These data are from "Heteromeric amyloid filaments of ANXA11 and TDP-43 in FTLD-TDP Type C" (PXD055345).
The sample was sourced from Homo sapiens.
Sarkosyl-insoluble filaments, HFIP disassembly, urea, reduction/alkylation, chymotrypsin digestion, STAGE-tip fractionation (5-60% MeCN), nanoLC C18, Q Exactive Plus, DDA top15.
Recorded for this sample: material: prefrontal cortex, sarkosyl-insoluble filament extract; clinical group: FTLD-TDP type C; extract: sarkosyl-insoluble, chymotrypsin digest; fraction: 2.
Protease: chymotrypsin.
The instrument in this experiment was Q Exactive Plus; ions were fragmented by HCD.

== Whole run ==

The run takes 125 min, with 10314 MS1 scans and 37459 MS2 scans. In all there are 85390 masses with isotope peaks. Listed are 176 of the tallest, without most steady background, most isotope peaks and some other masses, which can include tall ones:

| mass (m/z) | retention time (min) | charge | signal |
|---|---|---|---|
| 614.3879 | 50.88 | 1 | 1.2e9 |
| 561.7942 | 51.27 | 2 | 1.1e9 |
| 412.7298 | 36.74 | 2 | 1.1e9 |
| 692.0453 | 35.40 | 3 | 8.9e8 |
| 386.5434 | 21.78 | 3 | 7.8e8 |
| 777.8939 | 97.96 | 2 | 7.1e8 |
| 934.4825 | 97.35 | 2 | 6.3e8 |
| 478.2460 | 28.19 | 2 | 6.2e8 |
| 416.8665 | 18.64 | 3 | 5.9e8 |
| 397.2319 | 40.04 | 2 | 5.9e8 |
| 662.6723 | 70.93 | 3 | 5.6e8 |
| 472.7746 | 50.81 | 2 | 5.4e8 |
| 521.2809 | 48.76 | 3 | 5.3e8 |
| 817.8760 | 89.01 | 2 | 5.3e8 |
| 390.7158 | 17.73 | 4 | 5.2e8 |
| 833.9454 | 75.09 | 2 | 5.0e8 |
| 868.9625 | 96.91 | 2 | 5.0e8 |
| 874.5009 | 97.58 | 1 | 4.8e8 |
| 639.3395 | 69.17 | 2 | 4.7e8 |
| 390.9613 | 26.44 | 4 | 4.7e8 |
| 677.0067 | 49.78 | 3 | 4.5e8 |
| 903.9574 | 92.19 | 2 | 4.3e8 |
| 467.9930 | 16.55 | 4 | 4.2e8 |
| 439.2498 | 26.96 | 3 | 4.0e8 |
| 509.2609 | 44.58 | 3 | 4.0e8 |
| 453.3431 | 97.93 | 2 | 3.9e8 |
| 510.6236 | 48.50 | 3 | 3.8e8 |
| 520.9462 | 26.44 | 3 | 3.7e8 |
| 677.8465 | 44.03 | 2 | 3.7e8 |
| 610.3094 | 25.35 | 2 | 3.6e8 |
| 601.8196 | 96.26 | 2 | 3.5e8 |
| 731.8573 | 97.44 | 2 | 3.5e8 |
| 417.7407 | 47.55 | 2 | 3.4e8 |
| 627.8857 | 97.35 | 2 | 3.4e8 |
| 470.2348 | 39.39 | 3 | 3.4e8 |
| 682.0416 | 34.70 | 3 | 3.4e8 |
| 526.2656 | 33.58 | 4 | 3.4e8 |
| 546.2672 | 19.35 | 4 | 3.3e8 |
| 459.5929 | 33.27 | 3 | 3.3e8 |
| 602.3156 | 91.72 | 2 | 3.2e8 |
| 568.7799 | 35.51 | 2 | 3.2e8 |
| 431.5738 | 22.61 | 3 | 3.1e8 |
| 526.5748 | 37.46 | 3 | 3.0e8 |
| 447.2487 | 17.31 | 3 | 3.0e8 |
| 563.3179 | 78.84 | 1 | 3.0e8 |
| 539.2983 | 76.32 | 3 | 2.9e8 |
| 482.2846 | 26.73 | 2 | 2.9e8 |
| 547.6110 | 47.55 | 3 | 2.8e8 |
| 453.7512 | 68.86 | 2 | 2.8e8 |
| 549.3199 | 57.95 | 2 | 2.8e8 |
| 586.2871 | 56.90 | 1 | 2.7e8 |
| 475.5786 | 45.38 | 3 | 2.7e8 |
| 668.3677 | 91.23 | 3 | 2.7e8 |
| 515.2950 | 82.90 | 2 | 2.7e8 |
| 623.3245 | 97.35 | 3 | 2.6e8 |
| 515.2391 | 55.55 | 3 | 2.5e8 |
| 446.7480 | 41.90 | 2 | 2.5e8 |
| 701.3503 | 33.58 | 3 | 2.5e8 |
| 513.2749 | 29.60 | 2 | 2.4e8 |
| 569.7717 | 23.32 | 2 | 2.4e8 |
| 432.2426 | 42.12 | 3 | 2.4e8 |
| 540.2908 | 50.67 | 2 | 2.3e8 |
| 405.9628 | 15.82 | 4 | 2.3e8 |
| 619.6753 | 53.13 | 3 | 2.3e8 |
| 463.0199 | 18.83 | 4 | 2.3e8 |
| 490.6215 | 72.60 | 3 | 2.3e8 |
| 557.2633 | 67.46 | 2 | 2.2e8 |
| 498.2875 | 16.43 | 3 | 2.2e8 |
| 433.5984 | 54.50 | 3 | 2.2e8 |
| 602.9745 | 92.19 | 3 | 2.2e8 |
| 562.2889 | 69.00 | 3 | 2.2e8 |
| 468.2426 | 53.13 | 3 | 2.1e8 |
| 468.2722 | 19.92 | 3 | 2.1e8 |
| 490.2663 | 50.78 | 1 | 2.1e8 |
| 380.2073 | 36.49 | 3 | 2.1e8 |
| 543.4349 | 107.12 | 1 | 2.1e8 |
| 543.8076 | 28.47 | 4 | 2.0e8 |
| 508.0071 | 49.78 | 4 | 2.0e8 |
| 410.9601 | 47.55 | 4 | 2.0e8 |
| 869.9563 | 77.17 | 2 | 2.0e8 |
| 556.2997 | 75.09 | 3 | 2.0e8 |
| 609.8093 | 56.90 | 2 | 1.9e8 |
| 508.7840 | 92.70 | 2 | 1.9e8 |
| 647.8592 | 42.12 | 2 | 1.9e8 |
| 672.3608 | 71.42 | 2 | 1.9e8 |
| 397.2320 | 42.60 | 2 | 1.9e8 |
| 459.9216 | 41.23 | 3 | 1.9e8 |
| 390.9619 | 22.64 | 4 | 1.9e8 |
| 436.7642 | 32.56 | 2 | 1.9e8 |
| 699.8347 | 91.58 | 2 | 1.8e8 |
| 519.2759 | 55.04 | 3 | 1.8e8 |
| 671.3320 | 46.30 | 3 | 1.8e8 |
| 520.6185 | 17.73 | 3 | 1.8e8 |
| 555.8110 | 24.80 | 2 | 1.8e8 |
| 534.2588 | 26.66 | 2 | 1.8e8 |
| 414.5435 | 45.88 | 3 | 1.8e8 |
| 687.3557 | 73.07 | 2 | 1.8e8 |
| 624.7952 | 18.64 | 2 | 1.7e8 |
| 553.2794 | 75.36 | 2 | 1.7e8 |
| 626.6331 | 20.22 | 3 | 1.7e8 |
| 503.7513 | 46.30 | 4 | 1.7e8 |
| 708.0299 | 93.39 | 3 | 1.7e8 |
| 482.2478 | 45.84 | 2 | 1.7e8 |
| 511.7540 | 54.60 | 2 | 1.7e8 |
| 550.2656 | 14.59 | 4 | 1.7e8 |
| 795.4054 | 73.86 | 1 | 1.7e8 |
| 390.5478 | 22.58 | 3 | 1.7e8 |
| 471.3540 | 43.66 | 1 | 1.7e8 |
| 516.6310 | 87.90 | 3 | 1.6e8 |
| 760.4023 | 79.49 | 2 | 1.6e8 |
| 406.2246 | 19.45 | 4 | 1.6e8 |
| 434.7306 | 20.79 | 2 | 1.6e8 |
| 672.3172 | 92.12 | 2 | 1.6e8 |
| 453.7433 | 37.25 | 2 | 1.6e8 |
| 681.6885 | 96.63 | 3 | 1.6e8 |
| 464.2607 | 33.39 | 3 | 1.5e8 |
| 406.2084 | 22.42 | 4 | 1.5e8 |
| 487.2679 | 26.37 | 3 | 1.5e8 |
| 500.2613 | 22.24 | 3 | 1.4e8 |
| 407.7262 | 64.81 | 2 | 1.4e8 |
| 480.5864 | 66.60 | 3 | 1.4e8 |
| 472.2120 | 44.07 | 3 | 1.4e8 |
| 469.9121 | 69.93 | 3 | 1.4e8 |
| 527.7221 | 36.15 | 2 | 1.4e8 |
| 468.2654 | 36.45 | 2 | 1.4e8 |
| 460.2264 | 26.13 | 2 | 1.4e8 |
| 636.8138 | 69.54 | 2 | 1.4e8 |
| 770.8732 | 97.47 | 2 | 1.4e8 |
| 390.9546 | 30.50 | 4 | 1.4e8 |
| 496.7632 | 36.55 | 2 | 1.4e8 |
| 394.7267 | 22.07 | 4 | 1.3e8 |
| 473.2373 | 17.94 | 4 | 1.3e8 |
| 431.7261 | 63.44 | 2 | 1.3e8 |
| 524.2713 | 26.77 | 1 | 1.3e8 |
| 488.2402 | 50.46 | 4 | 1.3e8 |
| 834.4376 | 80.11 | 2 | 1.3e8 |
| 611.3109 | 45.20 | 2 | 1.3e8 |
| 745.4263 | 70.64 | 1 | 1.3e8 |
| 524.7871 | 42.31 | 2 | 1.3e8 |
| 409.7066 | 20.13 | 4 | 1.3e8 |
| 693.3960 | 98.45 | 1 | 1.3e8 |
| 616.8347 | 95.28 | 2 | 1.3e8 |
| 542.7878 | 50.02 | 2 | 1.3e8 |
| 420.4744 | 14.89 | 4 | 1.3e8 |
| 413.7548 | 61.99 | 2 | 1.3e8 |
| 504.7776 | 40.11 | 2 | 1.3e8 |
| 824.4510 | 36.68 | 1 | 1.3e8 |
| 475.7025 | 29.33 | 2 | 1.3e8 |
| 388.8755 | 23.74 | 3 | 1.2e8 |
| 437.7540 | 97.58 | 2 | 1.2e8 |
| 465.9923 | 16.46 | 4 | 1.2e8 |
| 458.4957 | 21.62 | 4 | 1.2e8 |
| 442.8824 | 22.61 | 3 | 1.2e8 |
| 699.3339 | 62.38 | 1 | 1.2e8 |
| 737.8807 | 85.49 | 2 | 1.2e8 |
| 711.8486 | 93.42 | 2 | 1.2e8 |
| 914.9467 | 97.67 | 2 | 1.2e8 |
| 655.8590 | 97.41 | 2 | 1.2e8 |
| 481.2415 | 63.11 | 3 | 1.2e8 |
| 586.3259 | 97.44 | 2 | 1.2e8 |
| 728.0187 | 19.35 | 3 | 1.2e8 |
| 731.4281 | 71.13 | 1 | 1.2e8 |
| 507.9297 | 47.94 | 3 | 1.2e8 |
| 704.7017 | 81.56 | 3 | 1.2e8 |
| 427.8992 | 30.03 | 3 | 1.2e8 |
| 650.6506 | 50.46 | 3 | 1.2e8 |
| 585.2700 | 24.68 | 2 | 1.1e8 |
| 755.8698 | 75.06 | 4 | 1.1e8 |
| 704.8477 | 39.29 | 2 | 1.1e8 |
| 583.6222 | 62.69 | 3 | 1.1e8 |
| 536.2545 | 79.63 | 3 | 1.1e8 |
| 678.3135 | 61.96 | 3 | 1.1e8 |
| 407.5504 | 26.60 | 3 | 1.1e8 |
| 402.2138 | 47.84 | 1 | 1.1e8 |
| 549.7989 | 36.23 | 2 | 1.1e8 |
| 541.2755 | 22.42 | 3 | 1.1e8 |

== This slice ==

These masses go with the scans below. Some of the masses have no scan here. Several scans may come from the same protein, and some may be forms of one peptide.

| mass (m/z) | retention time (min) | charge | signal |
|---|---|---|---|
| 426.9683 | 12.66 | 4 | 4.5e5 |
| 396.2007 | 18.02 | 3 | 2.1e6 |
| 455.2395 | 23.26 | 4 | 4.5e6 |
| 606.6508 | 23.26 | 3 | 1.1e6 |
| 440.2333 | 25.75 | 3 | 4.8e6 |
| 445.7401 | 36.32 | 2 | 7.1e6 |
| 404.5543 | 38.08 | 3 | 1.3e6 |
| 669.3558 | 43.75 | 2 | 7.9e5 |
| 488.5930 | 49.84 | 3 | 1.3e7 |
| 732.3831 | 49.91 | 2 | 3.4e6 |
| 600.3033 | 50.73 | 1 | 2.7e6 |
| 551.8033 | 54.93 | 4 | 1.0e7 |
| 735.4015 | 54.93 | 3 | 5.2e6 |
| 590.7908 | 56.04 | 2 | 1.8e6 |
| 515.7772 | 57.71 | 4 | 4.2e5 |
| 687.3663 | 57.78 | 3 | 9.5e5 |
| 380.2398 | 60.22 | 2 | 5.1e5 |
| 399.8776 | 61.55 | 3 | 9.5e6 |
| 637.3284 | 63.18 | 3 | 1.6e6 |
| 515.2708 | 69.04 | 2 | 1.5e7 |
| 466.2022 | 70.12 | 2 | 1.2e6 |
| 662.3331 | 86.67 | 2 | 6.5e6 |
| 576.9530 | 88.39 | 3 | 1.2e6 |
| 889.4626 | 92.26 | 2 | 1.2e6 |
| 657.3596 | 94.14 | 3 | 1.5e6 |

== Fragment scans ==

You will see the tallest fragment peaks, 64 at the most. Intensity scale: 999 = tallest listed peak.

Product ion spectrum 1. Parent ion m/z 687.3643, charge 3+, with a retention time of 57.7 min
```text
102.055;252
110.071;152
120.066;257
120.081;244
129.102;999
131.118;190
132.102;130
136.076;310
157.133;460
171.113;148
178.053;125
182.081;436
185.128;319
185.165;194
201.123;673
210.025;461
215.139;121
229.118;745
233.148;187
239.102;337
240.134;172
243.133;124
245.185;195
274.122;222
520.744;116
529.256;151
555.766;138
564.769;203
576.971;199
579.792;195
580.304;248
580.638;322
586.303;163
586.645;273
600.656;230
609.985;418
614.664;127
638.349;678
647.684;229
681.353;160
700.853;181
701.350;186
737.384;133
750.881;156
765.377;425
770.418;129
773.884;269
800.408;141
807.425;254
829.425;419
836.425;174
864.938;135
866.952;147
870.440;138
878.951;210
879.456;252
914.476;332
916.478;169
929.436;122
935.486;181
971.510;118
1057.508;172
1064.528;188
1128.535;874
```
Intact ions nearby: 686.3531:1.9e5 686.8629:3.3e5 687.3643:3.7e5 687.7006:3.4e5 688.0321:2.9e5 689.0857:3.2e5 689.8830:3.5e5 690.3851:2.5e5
Fragment annotation: y1-H2O 102.055; y1 120.066; a2 201.123; y2-H2O 215.139; b2 229.118; y2 233.148; b10++ 579.792; precursor-H2O+++ 681.353; b12++ 700.853; b12++ isotope 701.350; b13++ 765.377; b14++ 829.425; y15++ 866.952; b15-NH3++ 870.440; b15++ 878.951; b15++ isotope 879.456; b16++ 914.476; y16++ 916.478
Rank 1: DLVKERSSQDLEEKVAIT
P(correct): 0.99

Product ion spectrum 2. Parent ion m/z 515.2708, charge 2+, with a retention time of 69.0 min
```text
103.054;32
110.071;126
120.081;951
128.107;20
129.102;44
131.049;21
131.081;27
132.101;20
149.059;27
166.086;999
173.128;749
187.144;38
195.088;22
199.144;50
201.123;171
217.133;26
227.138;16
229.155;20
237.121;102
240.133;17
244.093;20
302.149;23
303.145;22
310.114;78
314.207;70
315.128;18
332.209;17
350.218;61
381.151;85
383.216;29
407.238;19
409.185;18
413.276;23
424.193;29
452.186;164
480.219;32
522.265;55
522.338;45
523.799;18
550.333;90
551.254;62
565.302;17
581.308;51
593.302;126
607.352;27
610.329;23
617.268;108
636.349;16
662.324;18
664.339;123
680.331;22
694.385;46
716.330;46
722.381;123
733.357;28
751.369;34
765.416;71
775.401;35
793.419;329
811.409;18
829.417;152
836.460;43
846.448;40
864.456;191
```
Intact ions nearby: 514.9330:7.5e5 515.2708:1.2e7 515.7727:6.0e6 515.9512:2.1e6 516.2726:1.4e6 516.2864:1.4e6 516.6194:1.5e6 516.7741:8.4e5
Fragment annotation: immonium H 110.071; immonium F 120.081; y1 166.086; a2 173.128; int. HG 195.088; b2 201.123; y2 237.121; int. GDA 244.093; int. HGD 310.114; b3 314.207; int. GDAA 315.128; int. LVH 350.218; int. HGDA 381.151; int. LVHG 407.238; int. VHGD 409.185; b4 413.276; a5 522.338; b5 550.333; b6 607.352; y6 617.268; a7 694.385; y7 716.330; b7 722.381; b8-H2O 775.401; b8 793.419; y8-H2O 811.409; y8 829.417; a9 836.460; b9-H2O 846.448; b9 864.456
Rank 1: SILVHGDAAF
P(correct): 0.99

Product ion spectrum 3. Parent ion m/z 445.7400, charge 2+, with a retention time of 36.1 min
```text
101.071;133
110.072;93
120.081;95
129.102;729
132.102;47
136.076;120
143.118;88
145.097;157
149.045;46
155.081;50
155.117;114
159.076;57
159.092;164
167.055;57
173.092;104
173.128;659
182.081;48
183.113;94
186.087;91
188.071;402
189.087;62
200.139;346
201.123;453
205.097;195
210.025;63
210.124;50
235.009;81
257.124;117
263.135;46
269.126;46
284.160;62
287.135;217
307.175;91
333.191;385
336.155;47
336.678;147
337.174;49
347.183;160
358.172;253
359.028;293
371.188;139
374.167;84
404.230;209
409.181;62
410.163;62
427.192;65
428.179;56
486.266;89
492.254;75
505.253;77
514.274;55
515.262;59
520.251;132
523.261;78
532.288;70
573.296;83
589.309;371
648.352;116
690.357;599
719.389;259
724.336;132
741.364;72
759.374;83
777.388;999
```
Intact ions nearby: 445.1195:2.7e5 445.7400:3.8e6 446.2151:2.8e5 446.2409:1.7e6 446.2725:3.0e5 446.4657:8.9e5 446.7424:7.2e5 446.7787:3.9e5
Fragment annotation: immonium Q 101.071; int. TG 159.076; immonium W 159.092; a2 173.128; b2-H2O 183.113; int. GQ 186.087; int. ST 189.087; int. AK 200.139; b2 201.123; y1 205.097; int. GQA 257.124; int. TGQ-H2O 269.126; b3-H2O 284.160; int. TGQ 287.135; y2 333.191; y6-H2O++ 336.678; int. TGQA 358.172; int. STGQ 374.167; y3 404.230; y4-H2O 514.274; y4-NH3 515.262; y4 532.288; y5 589.309; y6 690.357; y7-H2O 759.374; y7 777.388
Rank 1: ISTGQAKW
P(correct): 0.99

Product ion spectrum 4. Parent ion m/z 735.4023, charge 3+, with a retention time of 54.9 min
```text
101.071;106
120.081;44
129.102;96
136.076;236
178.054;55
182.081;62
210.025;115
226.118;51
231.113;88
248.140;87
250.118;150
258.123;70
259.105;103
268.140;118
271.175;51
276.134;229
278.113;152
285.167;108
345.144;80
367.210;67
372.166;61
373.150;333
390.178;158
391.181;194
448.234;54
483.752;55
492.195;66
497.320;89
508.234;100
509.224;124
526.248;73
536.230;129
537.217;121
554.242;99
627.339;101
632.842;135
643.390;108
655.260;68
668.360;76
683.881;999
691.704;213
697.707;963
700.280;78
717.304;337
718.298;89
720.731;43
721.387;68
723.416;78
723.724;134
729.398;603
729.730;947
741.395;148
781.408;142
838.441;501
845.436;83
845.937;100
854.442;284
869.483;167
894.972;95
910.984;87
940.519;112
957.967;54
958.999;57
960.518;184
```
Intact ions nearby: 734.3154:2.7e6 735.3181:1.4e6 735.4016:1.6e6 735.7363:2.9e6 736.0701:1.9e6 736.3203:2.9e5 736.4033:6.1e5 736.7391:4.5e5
Fragment annotation: a1 101.071; b2-NH3 268.140; y2-NH3 271.175; b2 285.167; b3-NH3 367.210; b8++ 448.234; b9++ 483.752; b4 497.320; b12++ 632.842; y5 643.390; b13++ 668.360; y13++ 683.881; b6 723.416; precursor-H2O+++ 729.398; precursor-NH3+++ 729.730; y14++ 741.395; b15++ 781.408; b7 838.441; b16++ 845.436; y16-NH3++ 845.937; y16++ 854.442; y7 869.483; b17++ 894.972; y17++ 910.984; y8 940.519; b18++ 958.999; y18++ 960.518
Rank 1: QRVIPEDGAAARAPEQVQRL
P(correct): 0.99

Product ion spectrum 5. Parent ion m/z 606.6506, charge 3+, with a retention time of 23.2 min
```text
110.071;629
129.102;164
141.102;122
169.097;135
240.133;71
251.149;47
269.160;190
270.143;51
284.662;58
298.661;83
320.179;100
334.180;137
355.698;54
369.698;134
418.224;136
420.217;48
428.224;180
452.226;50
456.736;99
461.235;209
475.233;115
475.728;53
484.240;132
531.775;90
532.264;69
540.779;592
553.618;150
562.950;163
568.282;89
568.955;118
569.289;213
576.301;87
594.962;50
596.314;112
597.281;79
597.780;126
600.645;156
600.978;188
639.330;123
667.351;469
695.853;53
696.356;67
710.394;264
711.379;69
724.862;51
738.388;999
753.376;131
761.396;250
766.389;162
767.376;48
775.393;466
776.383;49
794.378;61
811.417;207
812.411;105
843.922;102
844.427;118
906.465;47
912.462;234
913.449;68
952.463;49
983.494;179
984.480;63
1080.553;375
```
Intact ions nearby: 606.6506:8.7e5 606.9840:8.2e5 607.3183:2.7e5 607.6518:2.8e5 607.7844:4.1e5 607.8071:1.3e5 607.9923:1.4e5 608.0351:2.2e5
Fragment annotation: immonium H 110.071; a2 129.102; int. PA-CO 141.102; int. PA 169.097; int. PAA 240.133; y2-H2O 251.149; y2 269.160; int. PAT 270.143; b6++ 298.661; b7++ 334.180; b8++ 369.698; b9++ 418.224; b4 428.224; y8++ 456.736; y10-H2O++ 531.775; y10-NH3++ 532.264; y10++ 540.779; y11++ 576.301; b6 596.314; precursor-H2O+++ 600.645; precursor-NH3+++ 600.978; b7 667.351; a8 710.394; b8 738.388; y15++ 753.376; b16-H2O++ 766.389; b16++ 775.393; y7 811.417; b17++ 843.922; b17++ isotope 844.427; y8 912.462; y9 983.494; y10 1080.553
Rank 1: VGRDPAAAPATGNRNTHL
P(correct): 0.99

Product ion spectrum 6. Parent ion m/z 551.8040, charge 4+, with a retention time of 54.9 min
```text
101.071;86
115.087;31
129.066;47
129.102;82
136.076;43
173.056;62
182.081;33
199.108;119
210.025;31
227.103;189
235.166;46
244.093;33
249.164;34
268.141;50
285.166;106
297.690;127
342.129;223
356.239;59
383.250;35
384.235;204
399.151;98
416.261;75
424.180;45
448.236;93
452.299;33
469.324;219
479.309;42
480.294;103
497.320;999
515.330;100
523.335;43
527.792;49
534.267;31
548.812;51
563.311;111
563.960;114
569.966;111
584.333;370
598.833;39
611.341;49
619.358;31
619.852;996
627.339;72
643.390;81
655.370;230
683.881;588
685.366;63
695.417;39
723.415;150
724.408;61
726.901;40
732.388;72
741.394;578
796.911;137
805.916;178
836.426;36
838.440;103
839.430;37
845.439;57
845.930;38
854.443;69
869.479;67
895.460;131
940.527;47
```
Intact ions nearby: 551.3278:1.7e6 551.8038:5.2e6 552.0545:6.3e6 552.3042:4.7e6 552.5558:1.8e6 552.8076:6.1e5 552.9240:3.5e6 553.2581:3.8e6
Same neutral mass as scan 4, at another charge and at about the same time. The peaks in common include that scan's b8++, b16++, y5, y7, y8, y13++, y14++ and y16++.
Fragment annotation: a1 101.071; int. GA 129.066; int. DG 173.056; int. PE-CO 199.108; int. PE 227.103; int. DGA 244.093; b4++ 249.164; b2-NH3 268.141; b2 285.166; b5++ 297.690; int. PED 342.129; a3 356.239; b3 384.235; int. PEDG 399.151; y3 416.261; b8++ 448.236; a4 469.324; b4-H2O 479.309; b4-NH3 480.294; b4 497.320; y4 515.330; y9++ 548.812; b16+++ 563.960; y16+++ 569.966; y10++ 584.333; y11-NH3++ 611.341; y11++ 619.852; y5 643.390; y12++ 655.370; y13++ 683.881; a6 695.417; b6 723.415; y14-H2O++ 732.388; y14++ 741.394; y15-H2O++ 796.911; y15++ 805.916; b16-H2O++ 836.426; b7 838.440; b16++ 845.439; y16-NH3++ 845.930; y16++ 854.443; y7 869.479; b8 895.460; y8 940.527
Rank 1: QRVIPEDGAAARAPEQVQRL
P(correct): 0.99

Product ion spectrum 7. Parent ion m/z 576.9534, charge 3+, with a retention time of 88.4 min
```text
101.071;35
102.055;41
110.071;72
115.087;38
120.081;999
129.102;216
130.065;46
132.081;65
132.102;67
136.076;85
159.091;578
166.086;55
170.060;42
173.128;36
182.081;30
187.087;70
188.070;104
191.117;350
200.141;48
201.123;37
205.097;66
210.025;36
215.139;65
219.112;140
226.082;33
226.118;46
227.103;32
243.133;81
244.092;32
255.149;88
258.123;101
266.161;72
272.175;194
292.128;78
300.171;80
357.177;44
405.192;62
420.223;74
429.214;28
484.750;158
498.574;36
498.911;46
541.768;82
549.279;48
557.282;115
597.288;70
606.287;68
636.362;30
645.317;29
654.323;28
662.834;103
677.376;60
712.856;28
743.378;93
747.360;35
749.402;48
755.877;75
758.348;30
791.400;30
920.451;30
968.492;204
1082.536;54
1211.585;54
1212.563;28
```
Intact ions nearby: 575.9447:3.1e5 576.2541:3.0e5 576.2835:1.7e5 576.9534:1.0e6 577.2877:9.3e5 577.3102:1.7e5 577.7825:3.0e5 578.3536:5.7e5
Fragment annotation: immonium Q 101.071; immonium E 102.055; immonium H 110.071; immonium F 120.081; immonium W 159.091; y1-H2O 187.087; a2 191.117; y1 205.097; int. LE-CO 215.139; b2 219.112; int. EN-H2O 226.082; int. PQ 226.118; int. LE 243.133; int. EN 244.092; int. AW 258.123; int. HK 266.161; int. WL-CO 272.175; y2 292.128; int. WL 300.171; int. LEN 357.177; b3 405.192; y3 420.223; int. WLE 429.214; y8++ 484.750; y9++ 541.768; int. PQSVH 549.279; y4 557.282; y10-H2O++ 597.288; y10++ 606.287; y11-NH3++ 654.323; y11++ 662.834; int. PQSVHK 677.376; y6 743.378; y12-NH3++ 747.360; y12++ 755.877; y13++ 791.400; y8 968.492; y9 1082.536; y10 1211.585
Rank 1: FAWLENPQSVHKSW
P(correct): 0.99

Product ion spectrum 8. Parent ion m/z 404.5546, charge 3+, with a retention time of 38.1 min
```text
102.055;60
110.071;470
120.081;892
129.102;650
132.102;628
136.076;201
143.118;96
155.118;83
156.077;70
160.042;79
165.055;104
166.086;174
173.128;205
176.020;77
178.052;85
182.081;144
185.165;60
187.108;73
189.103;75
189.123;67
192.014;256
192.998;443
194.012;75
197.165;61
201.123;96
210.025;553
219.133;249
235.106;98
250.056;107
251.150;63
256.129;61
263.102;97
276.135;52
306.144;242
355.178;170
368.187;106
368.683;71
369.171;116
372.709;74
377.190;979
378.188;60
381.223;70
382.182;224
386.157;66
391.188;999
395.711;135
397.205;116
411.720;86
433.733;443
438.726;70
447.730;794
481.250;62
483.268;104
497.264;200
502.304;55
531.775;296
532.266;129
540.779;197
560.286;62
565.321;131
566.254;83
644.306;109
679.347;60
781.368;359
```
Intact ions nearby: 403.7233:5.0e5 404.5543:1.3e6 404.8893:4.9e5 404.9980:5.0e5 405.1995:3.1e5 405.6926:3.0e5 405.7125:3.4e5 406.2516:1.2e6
Fragment annotation: immonium H 110.071; y1 132.102; y2-H2O 201.123; y2 219.133; b7-H2O++ 382.182; b7++ 391.188; b8-H2O++ 438.726; b8++ 447.730; b9++ 497.264; b10-H2O++ 531.775; b10-NH3++ 532.266; b10++ 540.779; b6 644.306; b7 781.368
Rank 1: TGNRNTHLVSL
P(correct): 0.99

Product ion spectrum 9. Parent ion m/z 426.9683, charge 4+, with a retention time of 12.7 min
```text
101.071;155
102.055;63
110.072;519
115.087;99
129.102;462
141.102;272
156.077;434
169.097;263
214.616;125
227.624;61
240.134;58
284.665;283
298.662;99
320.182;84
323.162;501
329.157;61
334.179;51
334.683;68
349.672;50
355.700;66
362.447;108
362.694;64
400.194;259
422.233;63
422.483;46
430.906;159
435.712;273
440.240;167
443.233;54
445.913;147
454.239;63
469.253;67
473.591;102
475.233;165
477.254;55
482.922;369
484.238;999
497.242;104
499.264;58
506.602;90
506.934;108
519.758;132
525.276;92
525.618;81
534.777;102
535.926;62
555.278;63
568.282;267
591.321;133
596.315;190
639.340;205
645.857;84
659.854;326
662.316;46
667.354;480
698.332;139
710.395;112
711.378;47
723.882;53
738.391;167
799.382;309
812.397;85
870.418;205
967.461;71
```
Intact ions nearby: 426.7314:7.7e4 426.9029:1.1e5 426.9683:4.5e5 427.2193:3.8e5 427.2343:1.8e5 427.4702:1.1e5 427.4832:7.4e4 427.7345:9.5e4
Compared with scan 5, this peptide measures about 113.09 Da lighter. Recurring here: that scan's b6, b6++, b7, b7++ and b8. Moved by the same mass, divided by the ion's charge: scan 5's y2 to 156.077 (y1 here), y7 to 698.332 (y6 here), y8 to 799.382 (y7 here), y8++ to 400.194 (y7++ here), y9 to 870.418 (y8 here).
Fragment annotation: immonium H 110.072; a2 129.102; int. PA-CO 141.102; y1 156.077; int. PA 169.097; b4++ 214.616; int. PAA 240.134; b6++ 298.662; y9+++ 323.162; int. GRD 329.157; b7++ 334.179; y6++ 349.672; y7++ 400.194; y8++ 435.712; y9-H2O++ 475.233; y9++ 484.238; y10++ 519.758; b5 525.276; y11++ 555.278; b6 596.315; b7 667.354; y6 698.332; a8 710.395; b8 738.391; y7 799.382; y8 870.418
Rank 1: VGRDPAAAPATGNRNTH
P(correct): 0.99

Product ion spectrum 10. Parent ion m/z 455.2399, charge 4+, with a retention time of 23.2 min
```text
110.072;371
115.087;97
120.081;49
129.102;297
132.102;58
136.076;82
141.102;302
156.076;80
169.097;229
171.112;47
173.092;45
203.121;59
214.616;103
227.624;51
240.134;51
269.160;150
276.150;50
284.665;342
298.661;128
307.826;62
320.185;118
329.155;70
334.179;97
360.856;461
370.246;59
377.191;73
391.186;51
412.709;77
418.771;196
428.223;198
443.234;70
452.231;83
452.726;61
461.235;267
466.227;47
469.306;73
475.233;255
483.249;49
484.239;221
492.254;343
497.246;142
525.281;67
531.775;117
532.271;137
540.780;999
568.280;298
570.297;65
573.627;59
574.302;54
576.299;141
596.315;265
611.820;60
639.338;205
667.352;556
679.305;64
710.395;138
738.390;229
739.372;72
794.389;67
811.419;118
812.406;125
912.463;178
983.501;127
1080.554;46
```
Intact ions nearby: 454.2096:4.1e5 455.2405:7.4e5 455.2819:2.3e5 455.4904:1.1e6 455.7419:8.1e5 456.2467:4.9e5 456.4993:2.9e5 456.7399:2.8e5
Same neutral mass as scan 5, in a different charge state and at about the same time. Recurring here: scan 5's b8, y2, y7, y8, y9, y10, y10++ and y11++.
Fragment annotation: immonium H 110.072; a2 129.102; y1 132.102; int. PA-CO 141.102; int. PA 169.097; int. AT 173.092; b4++ 214.616; int. PAA 240.134; y2 269.160; b6++ 298.661; int. GRD 329.155; b7++ 334.179; y10+++ 360.856; y15++++ 377.191; b4 428.223; y9-H2O++ 483.249; y9++ 492.254; b5 525.281; y10-H2O++ 531.775; y10-NH3++ 532.271; y10++ 540.780; y17+++ 573.627; y11++ 576.299; b6 596.315; y12++ 611.820; b7 667.352; a8 710.395; b8 738.390; y7-NH3 794.389; y7 811.419; y8 912.463; y9 983.501; y10 1080.554
Rank 1: VGRDPAAAPATGNRNTHL
P(correct): 0.99

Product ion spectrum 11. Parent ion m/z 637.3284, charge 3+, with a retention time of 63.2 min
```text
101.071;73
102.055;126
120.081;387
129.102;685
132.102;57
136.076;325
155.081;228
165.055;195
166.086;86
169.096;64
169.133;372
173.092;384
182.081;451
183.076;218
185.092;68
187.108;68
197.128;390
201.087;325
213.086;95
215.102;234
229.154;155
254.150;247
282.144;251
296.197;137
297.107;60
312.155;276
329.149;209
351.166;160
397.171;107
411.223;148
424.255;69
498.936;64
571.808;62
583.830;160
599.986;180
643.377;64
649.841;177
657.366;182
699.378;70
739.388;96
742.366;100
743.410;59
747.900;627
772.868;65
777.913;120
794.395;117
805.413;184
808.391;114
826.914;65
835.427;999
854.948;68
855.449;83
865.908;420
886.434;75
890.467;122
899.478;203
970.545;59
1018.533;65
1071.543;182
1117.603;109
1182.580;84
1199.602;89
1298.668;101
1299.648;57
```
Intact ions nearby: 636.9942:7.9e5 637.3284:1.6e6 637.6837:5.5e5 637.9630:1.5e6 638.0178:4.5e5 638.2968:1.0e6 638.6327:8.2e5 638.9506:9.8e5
Fragment annotation: immonium Q 101.071; a1 102.055; immonium F 120.081; immonium Y 136.076; a2 173.092; y1 182.081; b2-H2O 183.076; b2 201.087; b3-H2O 282.144; int. PVV 296.197; int. VDP 312.155; y2 329.149; b4-H2O 397.171; int. VDPV 411.223; int. PVVQ 424.255; y11++ 649.841; y12++ 699.378; y13-NH3++ 739.388; y13++ 747.900; y14++ 805.413; y15++ 854.948; b16-H2O++ 855.449; y7 886.434; y16++ 890.467; y9 1071.543; y10-NH3 1182.580; y10 1199.602; y11 1298.668
Rank 1: EAVDPVVQGKTKAEQFY via the M+1 peak
P(correct): 0.99

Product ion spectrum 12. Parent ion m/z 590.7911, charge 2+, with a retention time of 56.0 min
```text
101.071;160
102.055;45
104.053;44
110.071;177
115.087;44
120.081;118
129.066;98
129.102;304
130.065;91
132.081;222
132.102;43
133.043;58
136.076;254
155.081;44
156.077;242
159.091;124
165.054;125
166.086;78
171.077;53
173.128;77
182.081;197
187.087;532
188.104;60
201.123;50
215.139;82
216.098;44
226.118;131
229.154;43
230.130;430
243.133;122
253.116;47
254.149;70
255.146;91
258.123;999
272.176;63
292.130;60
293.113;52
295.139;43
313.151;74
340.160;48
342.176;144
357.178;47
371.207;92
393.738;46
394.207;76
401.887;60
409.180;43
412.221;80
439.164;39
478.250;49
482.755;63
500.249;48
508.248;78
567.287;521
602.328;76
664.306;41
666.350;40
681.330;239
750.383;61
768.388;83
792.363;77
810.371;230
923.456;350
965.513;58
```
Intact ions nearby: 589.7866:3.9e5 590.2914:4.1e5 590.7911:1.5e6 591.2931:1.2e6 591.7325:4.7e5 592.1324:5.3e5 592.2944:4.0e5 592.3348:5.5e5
Fragment annotation: immonium Q 101.071; immonium E 102.055; immonium H 110.071; y1 156.077; immonium W 159.091; int. QS-CO 188.104; int. LE-CO 215.139; int. QS 216.098; int. PQ 226.118; a2 230.130; int. LE 243.133; y2 255.146; b2 258.123; int. PQS-H2O 295.139; int. PQS 313.151; int. NPQ 340.160; y3 342.176; int. LEN 357.178; b3 371.207; int. PQSV 412.221; b4 500.249; y5 567.287; y6-NH3 664.306; y6 681.330; y7-H2O 792.363; y7 810.371; y8 923.456
Rank 1: AWLENPQSVH
P(correct): 0.99

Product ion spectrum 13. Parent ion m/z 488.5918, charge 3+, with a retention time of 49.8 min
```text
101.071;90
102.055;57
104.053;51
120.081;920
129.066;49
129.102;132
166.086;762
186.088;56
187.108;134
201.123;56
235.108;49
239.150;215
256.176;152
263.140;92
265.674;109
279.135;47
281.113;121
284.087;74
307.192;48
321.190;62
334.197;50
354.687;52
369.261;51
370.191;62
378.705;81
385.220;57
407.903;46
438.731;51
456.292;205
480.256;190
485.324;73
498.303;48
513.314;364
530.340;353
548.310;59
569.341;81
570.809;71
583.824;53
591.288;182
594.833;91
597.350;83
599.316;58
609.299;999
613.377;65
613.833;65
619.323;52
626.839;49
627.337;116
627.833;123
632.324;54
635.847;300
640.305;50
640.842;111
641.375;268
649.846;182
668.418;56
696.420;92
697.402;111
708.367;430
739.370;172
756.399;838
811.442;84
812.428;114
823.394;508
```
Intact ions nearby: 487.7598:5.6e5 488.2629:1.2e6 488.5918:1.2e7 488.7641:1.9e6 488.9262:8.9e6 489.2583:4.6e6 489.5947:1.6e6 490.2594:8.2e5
Fragment annotation: immonium Q 101.071; immonium E 102.055; b2-NH3++ 120.081; y1 166.086; int. GQ 186.088; int. LS 201.123; b2-NH3 239.150; b2 256.176; b6++ 321.190; y6++ 354.687; b3 369.261; b7-NH3++ 370.191; b7++ 378.705; int. VER 385.220; b4 456.292; y4 480.256; b5 513.314; b10++ 570.809; y5-H2O 591.288; b11++ 599.316; y5 609.299; a6 613.377; b12-H2O++ 640.842; b6 641.375; b12++ 649.846; y6 708.367; b7-NH3 739.370; b7 756.399; y7 823.394
Rank 1: VRLSGQDVERGTF
P(correct): 0.99

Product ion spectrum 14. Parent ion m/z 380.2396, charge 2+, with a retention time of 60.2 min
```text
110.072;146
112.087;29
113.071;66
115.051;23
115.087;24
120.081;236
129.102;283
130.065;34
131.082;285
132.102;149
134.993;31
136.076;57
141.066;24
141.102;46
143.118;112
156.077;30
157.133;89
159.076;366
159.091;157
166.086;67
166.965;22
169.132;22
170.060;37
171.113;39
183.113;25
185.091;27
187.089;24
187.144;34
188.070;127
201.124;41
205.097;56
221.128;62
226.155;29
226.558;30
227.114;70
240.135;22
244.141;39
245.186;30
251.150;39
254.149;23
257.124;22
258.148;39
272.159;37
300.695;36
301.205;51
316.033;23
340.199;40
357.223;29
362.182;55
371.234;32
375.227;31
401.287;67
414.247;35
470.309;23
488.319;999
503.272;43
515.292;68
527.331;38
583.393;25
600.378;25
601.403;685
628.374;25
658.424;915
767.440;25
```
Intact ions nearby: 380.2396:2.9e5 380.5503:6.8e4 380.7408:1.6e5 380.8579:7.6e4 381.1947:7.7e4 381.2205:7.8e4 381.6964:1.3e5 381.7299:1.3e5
Fragment annotation: immonium R-NH3 112.087; a2 131.082; y1 132.102; b2-H2O 141.066; int. GL-CO 143.118; b2 159.076; int. GL 171.113; int. LS-H2O 183.113; int. LS 201.124; int. SR 244.141; y2 245.186; b3-H2O 254.149; b5++ 258.148; b3 272.159; y5++ 301.205; int. LSR 357.223; precursor-H2O++ 371.234; y3 401.287; int. GLSR 414.247; y4-H2O 470.309; y4 488.319; b5 515.292; y5-H2O 583.393; a6 600.378; y5 601.403; b6 628.374; y6 658.424
Rank 1: TGLSRIL
P(correct): 0.85
Next best: GTLSRLL 0.10
More than one peptide fits the precursor and some of the fragments.

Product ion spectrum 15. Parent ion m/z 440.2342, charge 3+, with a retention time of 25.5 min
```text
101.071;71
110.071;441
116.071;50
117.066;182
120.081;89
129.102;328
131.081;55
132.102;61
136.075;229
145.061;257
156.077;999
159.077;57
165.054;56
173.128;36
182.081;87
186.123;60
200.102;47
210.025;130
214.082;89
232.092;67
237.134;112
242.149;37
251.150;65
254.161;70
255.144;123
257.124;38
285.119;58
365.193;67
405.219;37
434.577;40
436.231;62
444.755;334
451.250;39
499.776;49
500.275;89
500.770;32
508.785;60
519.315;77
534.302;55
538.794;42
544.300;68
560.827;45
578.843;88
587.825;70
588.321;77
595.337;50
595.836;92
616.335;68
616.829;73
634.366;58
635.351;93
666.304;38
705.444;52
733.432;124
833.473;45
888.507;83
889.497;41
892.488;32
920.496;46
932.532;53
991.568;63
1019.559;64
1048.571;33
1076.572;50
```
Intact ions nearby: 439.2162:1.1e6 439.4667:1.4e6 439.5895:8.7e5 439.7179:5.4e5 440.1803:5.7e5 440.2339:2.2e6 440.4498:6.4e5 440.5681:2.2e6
Fragment annotation: immonium Q 101.071; immonium H 110.071; a2 117.066; int. SA-CO 131.081; b2 145.061; y1 156.077; int. SA 159.077; int. AQ 200.102; b3-H2O 214.082; b3 232.092; y2-H2O 237.134; int. PR 254.161; y2 255.144; b4-H2O 285.119; y8++ 444.755; y9-H2O++ 499.776; y9-NH3++ 500.275; y9++ 508.785; y10++ 544.300; y11++ 587.825; y12++ 616.335; int. PRPPSV 634.366; y6 635.351; y8 888.507
Rank 1: SGSAQPRPPSVVH
P(correct): 0.99

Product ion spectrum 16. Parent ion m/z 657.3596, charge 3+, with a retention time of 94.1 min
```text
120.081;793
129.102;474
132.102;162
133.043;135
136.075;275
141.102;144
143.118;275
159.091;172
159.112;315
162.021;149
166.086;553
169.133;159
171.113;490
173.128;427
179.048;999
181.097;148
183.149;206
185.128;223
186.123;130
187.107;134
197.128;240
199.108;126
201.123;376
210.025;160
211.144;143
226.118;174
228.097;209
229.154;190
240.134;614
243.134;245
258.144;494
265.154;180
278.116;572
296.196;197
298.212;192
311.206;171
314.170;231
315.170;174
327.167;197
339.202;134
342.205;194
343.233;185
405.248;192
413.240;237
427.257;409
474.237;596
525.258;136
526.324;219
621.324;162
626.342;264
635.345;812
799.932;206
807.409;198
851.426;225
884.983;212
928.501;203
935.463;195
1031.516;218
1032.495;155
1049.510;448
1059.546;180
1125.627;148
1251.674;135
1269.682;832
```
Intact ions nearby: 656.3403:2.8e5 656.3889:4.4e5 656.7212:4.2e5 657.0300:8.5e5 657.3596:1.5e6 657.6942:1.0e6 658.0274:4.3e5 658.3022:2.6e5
Fragment annotation: immonium F 120.081; y1 132.102; a2 143.118; b2 171.113; b3-H2O 240.134; b3 258.144; b4-H2O 339.202; y11-H2O++ 626.342; y11++ 635.345; y9 1059.546; y11-H2O 1251.674; y11 1269.682
Rank 1: IGSVASSVPLEDFKIHTGL
P(correct): 0.90

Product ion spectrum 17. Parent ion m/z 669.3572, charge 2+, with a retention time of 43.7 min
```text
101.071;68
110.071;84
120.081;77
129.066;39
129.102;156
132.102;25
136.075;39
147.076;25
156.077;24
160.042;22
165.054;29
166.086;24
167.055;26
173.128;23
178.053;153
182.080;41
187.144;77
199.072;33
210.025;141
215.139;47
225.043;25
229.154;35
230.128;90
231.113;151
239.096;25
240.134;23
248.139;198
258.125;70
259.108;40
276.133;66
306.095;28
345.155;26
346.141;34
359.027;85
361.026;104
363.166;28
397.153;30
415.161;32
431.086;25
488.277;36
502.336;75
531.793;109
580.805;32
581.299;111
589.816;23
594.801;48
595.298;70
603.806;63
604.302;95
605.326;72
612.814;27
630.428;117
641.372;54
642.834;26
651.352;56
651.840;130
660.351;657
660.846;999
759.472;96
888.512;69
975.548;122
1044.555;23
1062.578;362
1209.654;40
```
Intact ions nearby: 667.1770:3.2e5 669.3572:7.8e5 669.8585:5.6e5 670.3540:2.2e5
Fragment annotation: a1 101.071; immonium F 120.081; y1 132.102; int. TL-CO 187.144; int. TL 215.139; a2 248.139; b2-H2O 258.125; b2-NH3 259.108; b2 276.133; b3-H2O 345.155; b3-NH3 346.141; b3 363.166; y8++ 488.277; y4 502.336; y9++ 531.793; b10-H2O++ 594.801; b10-NH3++ 595.298; b10++ 603.806; y10++ 605.326; y5 630.428; precursor-H2O++ 660.351; precursor-NH3++ 660.846; y6 759.472; y7 888.512; y8 975.548; y9-H2O 1044.555; y9 1062.578; y10 1209.654
Rank 1: QFSSEEKRTLL
P(correct): 0.99

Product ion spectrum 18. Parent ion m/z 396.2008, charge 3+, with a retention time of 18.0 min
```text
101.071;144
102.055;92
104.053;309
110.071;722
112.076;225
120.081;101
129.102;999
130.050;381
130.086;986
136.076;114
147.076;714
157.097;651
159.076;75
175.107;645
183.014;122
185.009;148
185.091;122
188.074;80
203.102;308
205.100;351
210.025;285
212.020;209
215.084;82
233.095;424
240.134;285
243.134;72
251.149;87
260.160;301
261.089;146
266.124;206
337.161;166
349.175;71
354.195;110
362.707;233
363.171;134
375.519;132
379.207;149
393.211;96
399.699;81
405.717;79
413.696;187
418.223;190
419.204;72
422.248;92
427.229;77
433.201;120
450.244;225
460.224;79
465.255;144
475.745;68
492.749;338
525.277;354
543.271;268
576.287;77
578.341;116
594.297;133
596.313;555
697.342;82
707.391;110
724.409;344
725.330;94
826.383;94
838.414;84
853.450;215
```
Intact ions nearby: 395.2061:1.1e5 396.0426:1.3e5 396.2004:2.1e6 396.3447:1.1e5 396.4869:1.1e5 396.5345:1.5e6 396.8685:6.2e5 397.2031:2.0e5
Fragment annotation: nothing assigned
Rank 1: unidentified

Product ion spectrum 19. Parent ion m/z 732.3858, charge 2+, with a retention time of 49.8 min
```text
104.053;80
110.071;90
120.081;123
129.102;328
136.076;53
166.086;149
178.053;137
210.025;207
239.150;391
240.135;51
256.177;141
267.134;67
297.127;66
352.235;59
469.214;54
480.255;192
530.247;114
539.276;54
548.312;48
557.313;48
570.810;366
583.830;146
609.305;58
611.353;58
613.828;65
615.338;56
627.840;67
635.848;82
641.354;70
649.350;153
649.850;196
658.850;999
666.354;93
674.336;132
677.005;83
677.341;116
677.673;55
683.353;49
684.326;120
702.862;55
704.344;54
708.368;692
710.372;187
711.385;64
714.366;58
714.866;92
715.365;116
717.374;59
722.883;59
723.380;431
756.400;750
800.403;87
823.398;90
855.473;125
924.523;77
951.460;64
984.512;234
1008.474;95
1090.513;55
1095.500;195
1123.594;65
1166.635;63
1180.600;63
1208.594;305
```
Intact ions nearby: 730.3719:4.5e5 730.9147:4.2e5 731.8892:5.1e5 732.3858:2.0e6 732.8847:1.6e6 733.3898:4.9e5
The same neutral mass as scan 13, in a different charge state and at about the same time. Recurring here: that scan's b7, b10++, b12++, y1, y4, y5, y6 and y7.
Fragment annotation: immonium F 120.081; y1 166.086; b2-NH3 239.150; b2 256.177; y2 267.134; b3-NH3 352.235; y4 480.255; b10++ 570.810; y5 609.305; b12++ 649.850; y12-NH3++ 674.336; y6 708.368; precursor-H2O++ 723.380; b7 756.400; y7 823.398; b8 855.473; y8 951.460; b9 984.512; y9 1008.474; y10 1095.500; b10-NH3 1123.594; b11-NH3 1180.600; y11 1208.594
Rank 1: VRLSGQDVERGTF
P(correct): 0.99

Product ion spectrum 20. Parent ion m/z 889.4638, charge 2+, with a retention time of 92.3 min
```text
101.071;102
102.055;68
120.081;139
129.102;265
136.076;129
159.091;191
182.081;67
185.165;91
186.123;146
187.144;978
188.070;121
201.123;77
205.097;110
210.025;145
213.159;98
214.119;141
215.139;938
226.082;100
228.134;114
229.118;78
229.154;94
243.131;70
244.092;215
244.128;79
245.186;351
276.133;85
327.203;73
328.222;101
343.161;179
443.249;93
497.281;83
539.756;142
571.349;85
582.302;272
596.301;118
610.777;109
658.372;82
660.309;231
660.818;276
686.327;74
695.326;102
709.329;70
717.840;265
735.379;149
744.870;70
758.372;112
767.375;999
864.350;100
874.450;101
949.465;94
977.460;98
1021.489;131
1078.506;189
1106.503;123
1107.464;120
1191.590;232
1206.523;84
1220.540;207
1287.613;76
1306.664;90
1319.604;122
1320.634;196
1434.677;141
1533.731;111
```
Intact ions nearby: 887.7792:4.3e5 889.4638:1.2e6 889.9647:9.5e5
Fragment annotation: immonium E 102.055; int. VI-CO 185.165; int. NV-CO 186.123; a2 187.144; int. ID-CO 201.123; int. VI 213.159; int. NV 214.119; b2 215.139; int. EN-H2O 226.082; int. ID 229.118; int. IE 243.131; int. EN 244.092; int. DK 244.128; y2 245.186; int. NVI 327.203; b3 328.222; int. ENV 343.161; b4 443.249; b10++ 539.756; b5 571.349; b11++ 596.301; b6 658.372; b12++ 660.818; b13-NH3++ 709.329; b13++ 717.840; b14-H2O++ 758.372; b14++ 767.375; b8 874.450; b9 1021.489; b10 1078.506; b11 1191.590; b12 1320.634; b13 1434.677; b14 1533.731
Rank 1: TIIDKSSEM[Oxidation]GIENVIL
P(correct): 0.99

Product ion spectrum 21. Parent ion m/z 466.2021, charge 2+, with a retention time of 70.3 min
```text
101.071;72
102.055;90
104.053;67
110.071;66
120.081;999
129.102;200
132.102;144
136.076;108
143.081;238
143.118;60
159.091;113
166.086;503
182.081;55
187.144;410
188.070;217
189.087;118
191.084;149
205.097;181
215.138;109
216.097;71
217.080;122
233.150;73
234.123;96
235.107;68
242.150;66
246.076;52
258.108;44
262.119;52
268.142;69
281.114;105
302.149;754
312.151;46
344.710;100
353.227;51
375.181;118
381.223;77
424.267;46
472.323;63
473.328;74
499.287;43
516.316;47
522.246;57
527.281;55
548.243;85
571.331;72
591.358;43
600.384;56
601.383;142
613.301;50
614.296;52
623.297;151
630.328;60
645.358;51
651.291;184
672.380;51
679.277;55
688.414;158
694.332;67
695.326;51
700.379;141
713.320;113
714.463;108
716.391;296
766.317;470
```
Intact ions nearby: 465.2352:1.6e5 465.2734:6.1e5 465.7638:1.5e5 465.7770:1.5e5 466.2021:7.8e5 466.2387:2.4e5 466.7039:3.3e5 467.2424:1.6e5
Fragment annotation: immonium E 102.055; immonium M 104.053; immonium F 120.081; y1 166.086; a2 191.084; y2 281.114; b3 375.181; b4 522.246; int. RFED 548.243; a5 623.297; b5 651.291; y5 713.320; b6 766.317
Rank 1: SMRFEDF
P(correct): 0.99

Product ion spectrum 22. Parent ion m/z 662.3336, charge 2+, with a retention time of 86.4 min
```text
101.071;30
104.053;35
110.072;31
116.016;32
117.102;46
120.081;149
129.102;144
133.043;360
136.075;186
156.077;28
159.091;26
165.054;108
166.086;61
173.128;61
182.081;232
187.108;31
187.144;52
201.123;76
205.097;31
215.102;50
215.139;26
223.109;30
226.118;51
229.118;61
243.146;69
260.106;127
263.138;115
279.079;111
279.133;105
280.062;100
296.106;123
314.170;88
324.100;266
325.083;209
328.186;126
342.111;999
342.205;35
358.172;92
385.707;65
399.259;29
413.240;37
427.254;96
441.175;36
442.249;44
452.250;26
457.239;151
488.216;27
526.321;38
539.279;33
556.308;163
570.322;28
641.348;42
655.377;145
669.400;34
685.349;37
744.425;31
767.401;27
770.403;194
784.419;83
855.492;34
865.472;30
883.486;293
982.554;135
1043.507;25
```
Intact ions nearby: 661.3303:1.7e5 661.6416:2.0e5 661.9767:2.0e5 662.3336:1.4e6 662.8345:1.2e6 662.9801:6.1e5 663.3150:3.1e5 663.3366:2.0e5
Fragment annotation: immonium C(cam) 133.043; immonium Y 136.075; y1 182.081; int. DV-CO 187.108; int. DL-CO 201.123; int. DV 215.102; b2-NH3 226.118; int. DL 229.118; b2 243.146; int. VC[Carbamidomethyl] 260.106; int. DVV 314.170; y2-H2O 324.100; int. VDL 328.186; y2 342.111; b3 358.172; b7++ 385.707; int. DVVV 413.240; int. VVDL 427.254; y3 441.175; b8++ 442.249; b4 457.239; int. DLVC[Carbamidomethyl] 488.216; b5-NH3 539.279; b5 556.308; b6 655.377; b7 770.403; a8 855.492; b8-H2O 865.472; b8 883.486; b9 982.554
Rank 1: NKDVVVDLVC[Carbamidomethyl]Y
P(correct): 0.99

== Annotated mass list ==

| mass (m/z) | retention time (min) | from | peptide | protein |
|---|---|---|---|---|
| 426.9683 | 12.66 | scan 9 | VGRDPAAAPATGNRNTH | OGDHL |
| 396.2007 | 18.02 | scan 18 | unassigned | - |
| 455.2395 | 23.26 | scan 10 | VGRDPAAAPATGNRNTHL | OGDHL |
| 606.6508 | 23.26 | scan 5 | VGRDPAAAPATGNRNTHL | OGDHL |
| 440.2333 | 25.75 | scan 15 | SGSAQPRPPSVVH | OGDHL |
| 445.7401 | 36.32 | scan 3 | ISTGQAKW | OGDHL |
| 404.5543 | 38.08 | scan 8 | TGNRNTHLVSL | OGDHL |
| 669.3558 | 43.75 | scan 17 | QFSSEEKRTLL | OGDHL |
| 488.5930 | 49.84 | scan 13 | VRLSGQDVERGTF | OGDHL |
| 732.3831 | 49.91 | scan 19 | VRLSGQDVERGTF | OGDHL |
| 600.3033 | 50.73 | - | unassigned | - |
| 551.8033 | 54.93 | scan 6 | QRVIPEDGAAARAPEQVQRL | OGDHL |
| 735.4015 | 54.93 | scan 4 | QRVIPEDGAAARAPEQVQRL | OGDHL |
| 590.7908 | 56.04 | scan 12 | AWLENPQSVH | OGDHL |
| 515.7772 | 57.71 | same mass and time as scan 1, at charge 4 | DLVKERSSQDLEEKVAIT | OGDHL |
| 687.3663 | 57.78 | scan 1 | DLVKERSSQDLEEKVAIT | OGDHL |
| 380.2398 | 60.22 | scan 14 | TGLSRIL | OGDHL |
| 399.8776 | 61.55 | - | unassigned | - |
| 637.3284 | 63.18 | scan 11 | EAVDPVVQGKTKAEQFY via the M+1 peak | OGDHL |
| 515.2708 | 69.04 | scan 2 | SILVHGDAAF | OGDHL |
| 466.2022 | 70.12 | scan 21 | SMRFEDF | OGDHL |
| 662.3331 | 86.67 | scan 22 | NKDVVVDLVC[Carbamidomethyl]Y | OGDHL |
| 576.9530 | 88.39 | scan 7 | FAWLENPQSVHKSW | OGDHL |
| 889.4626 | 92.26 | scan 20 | TIIDKSSEM[Oxidation]GIENVIL | OGDHL |
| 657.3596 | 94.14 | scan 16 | IGSVASSVPLEDFKIHTGL | OGDHL |

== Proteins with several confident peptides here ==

- Scans 1, 2, 3, 4, 5, 6, 7, 8, 9, 10, 11, 12, 13, 14, 15, 16, 17, 19, 20, 21 and 22: 18 peptides of 2-oxoglutarate dehydrogenase-like, mitochondrial (OGDHL, Q9ULD0). These scans cover residues 57-70, 83-95, 232-242, 248-254, 279-294, 365-381, 392-401, 485-495, 604-626, 658-670, 749-756, 868-887, 897-914 and 972-992 of its 1010 residues.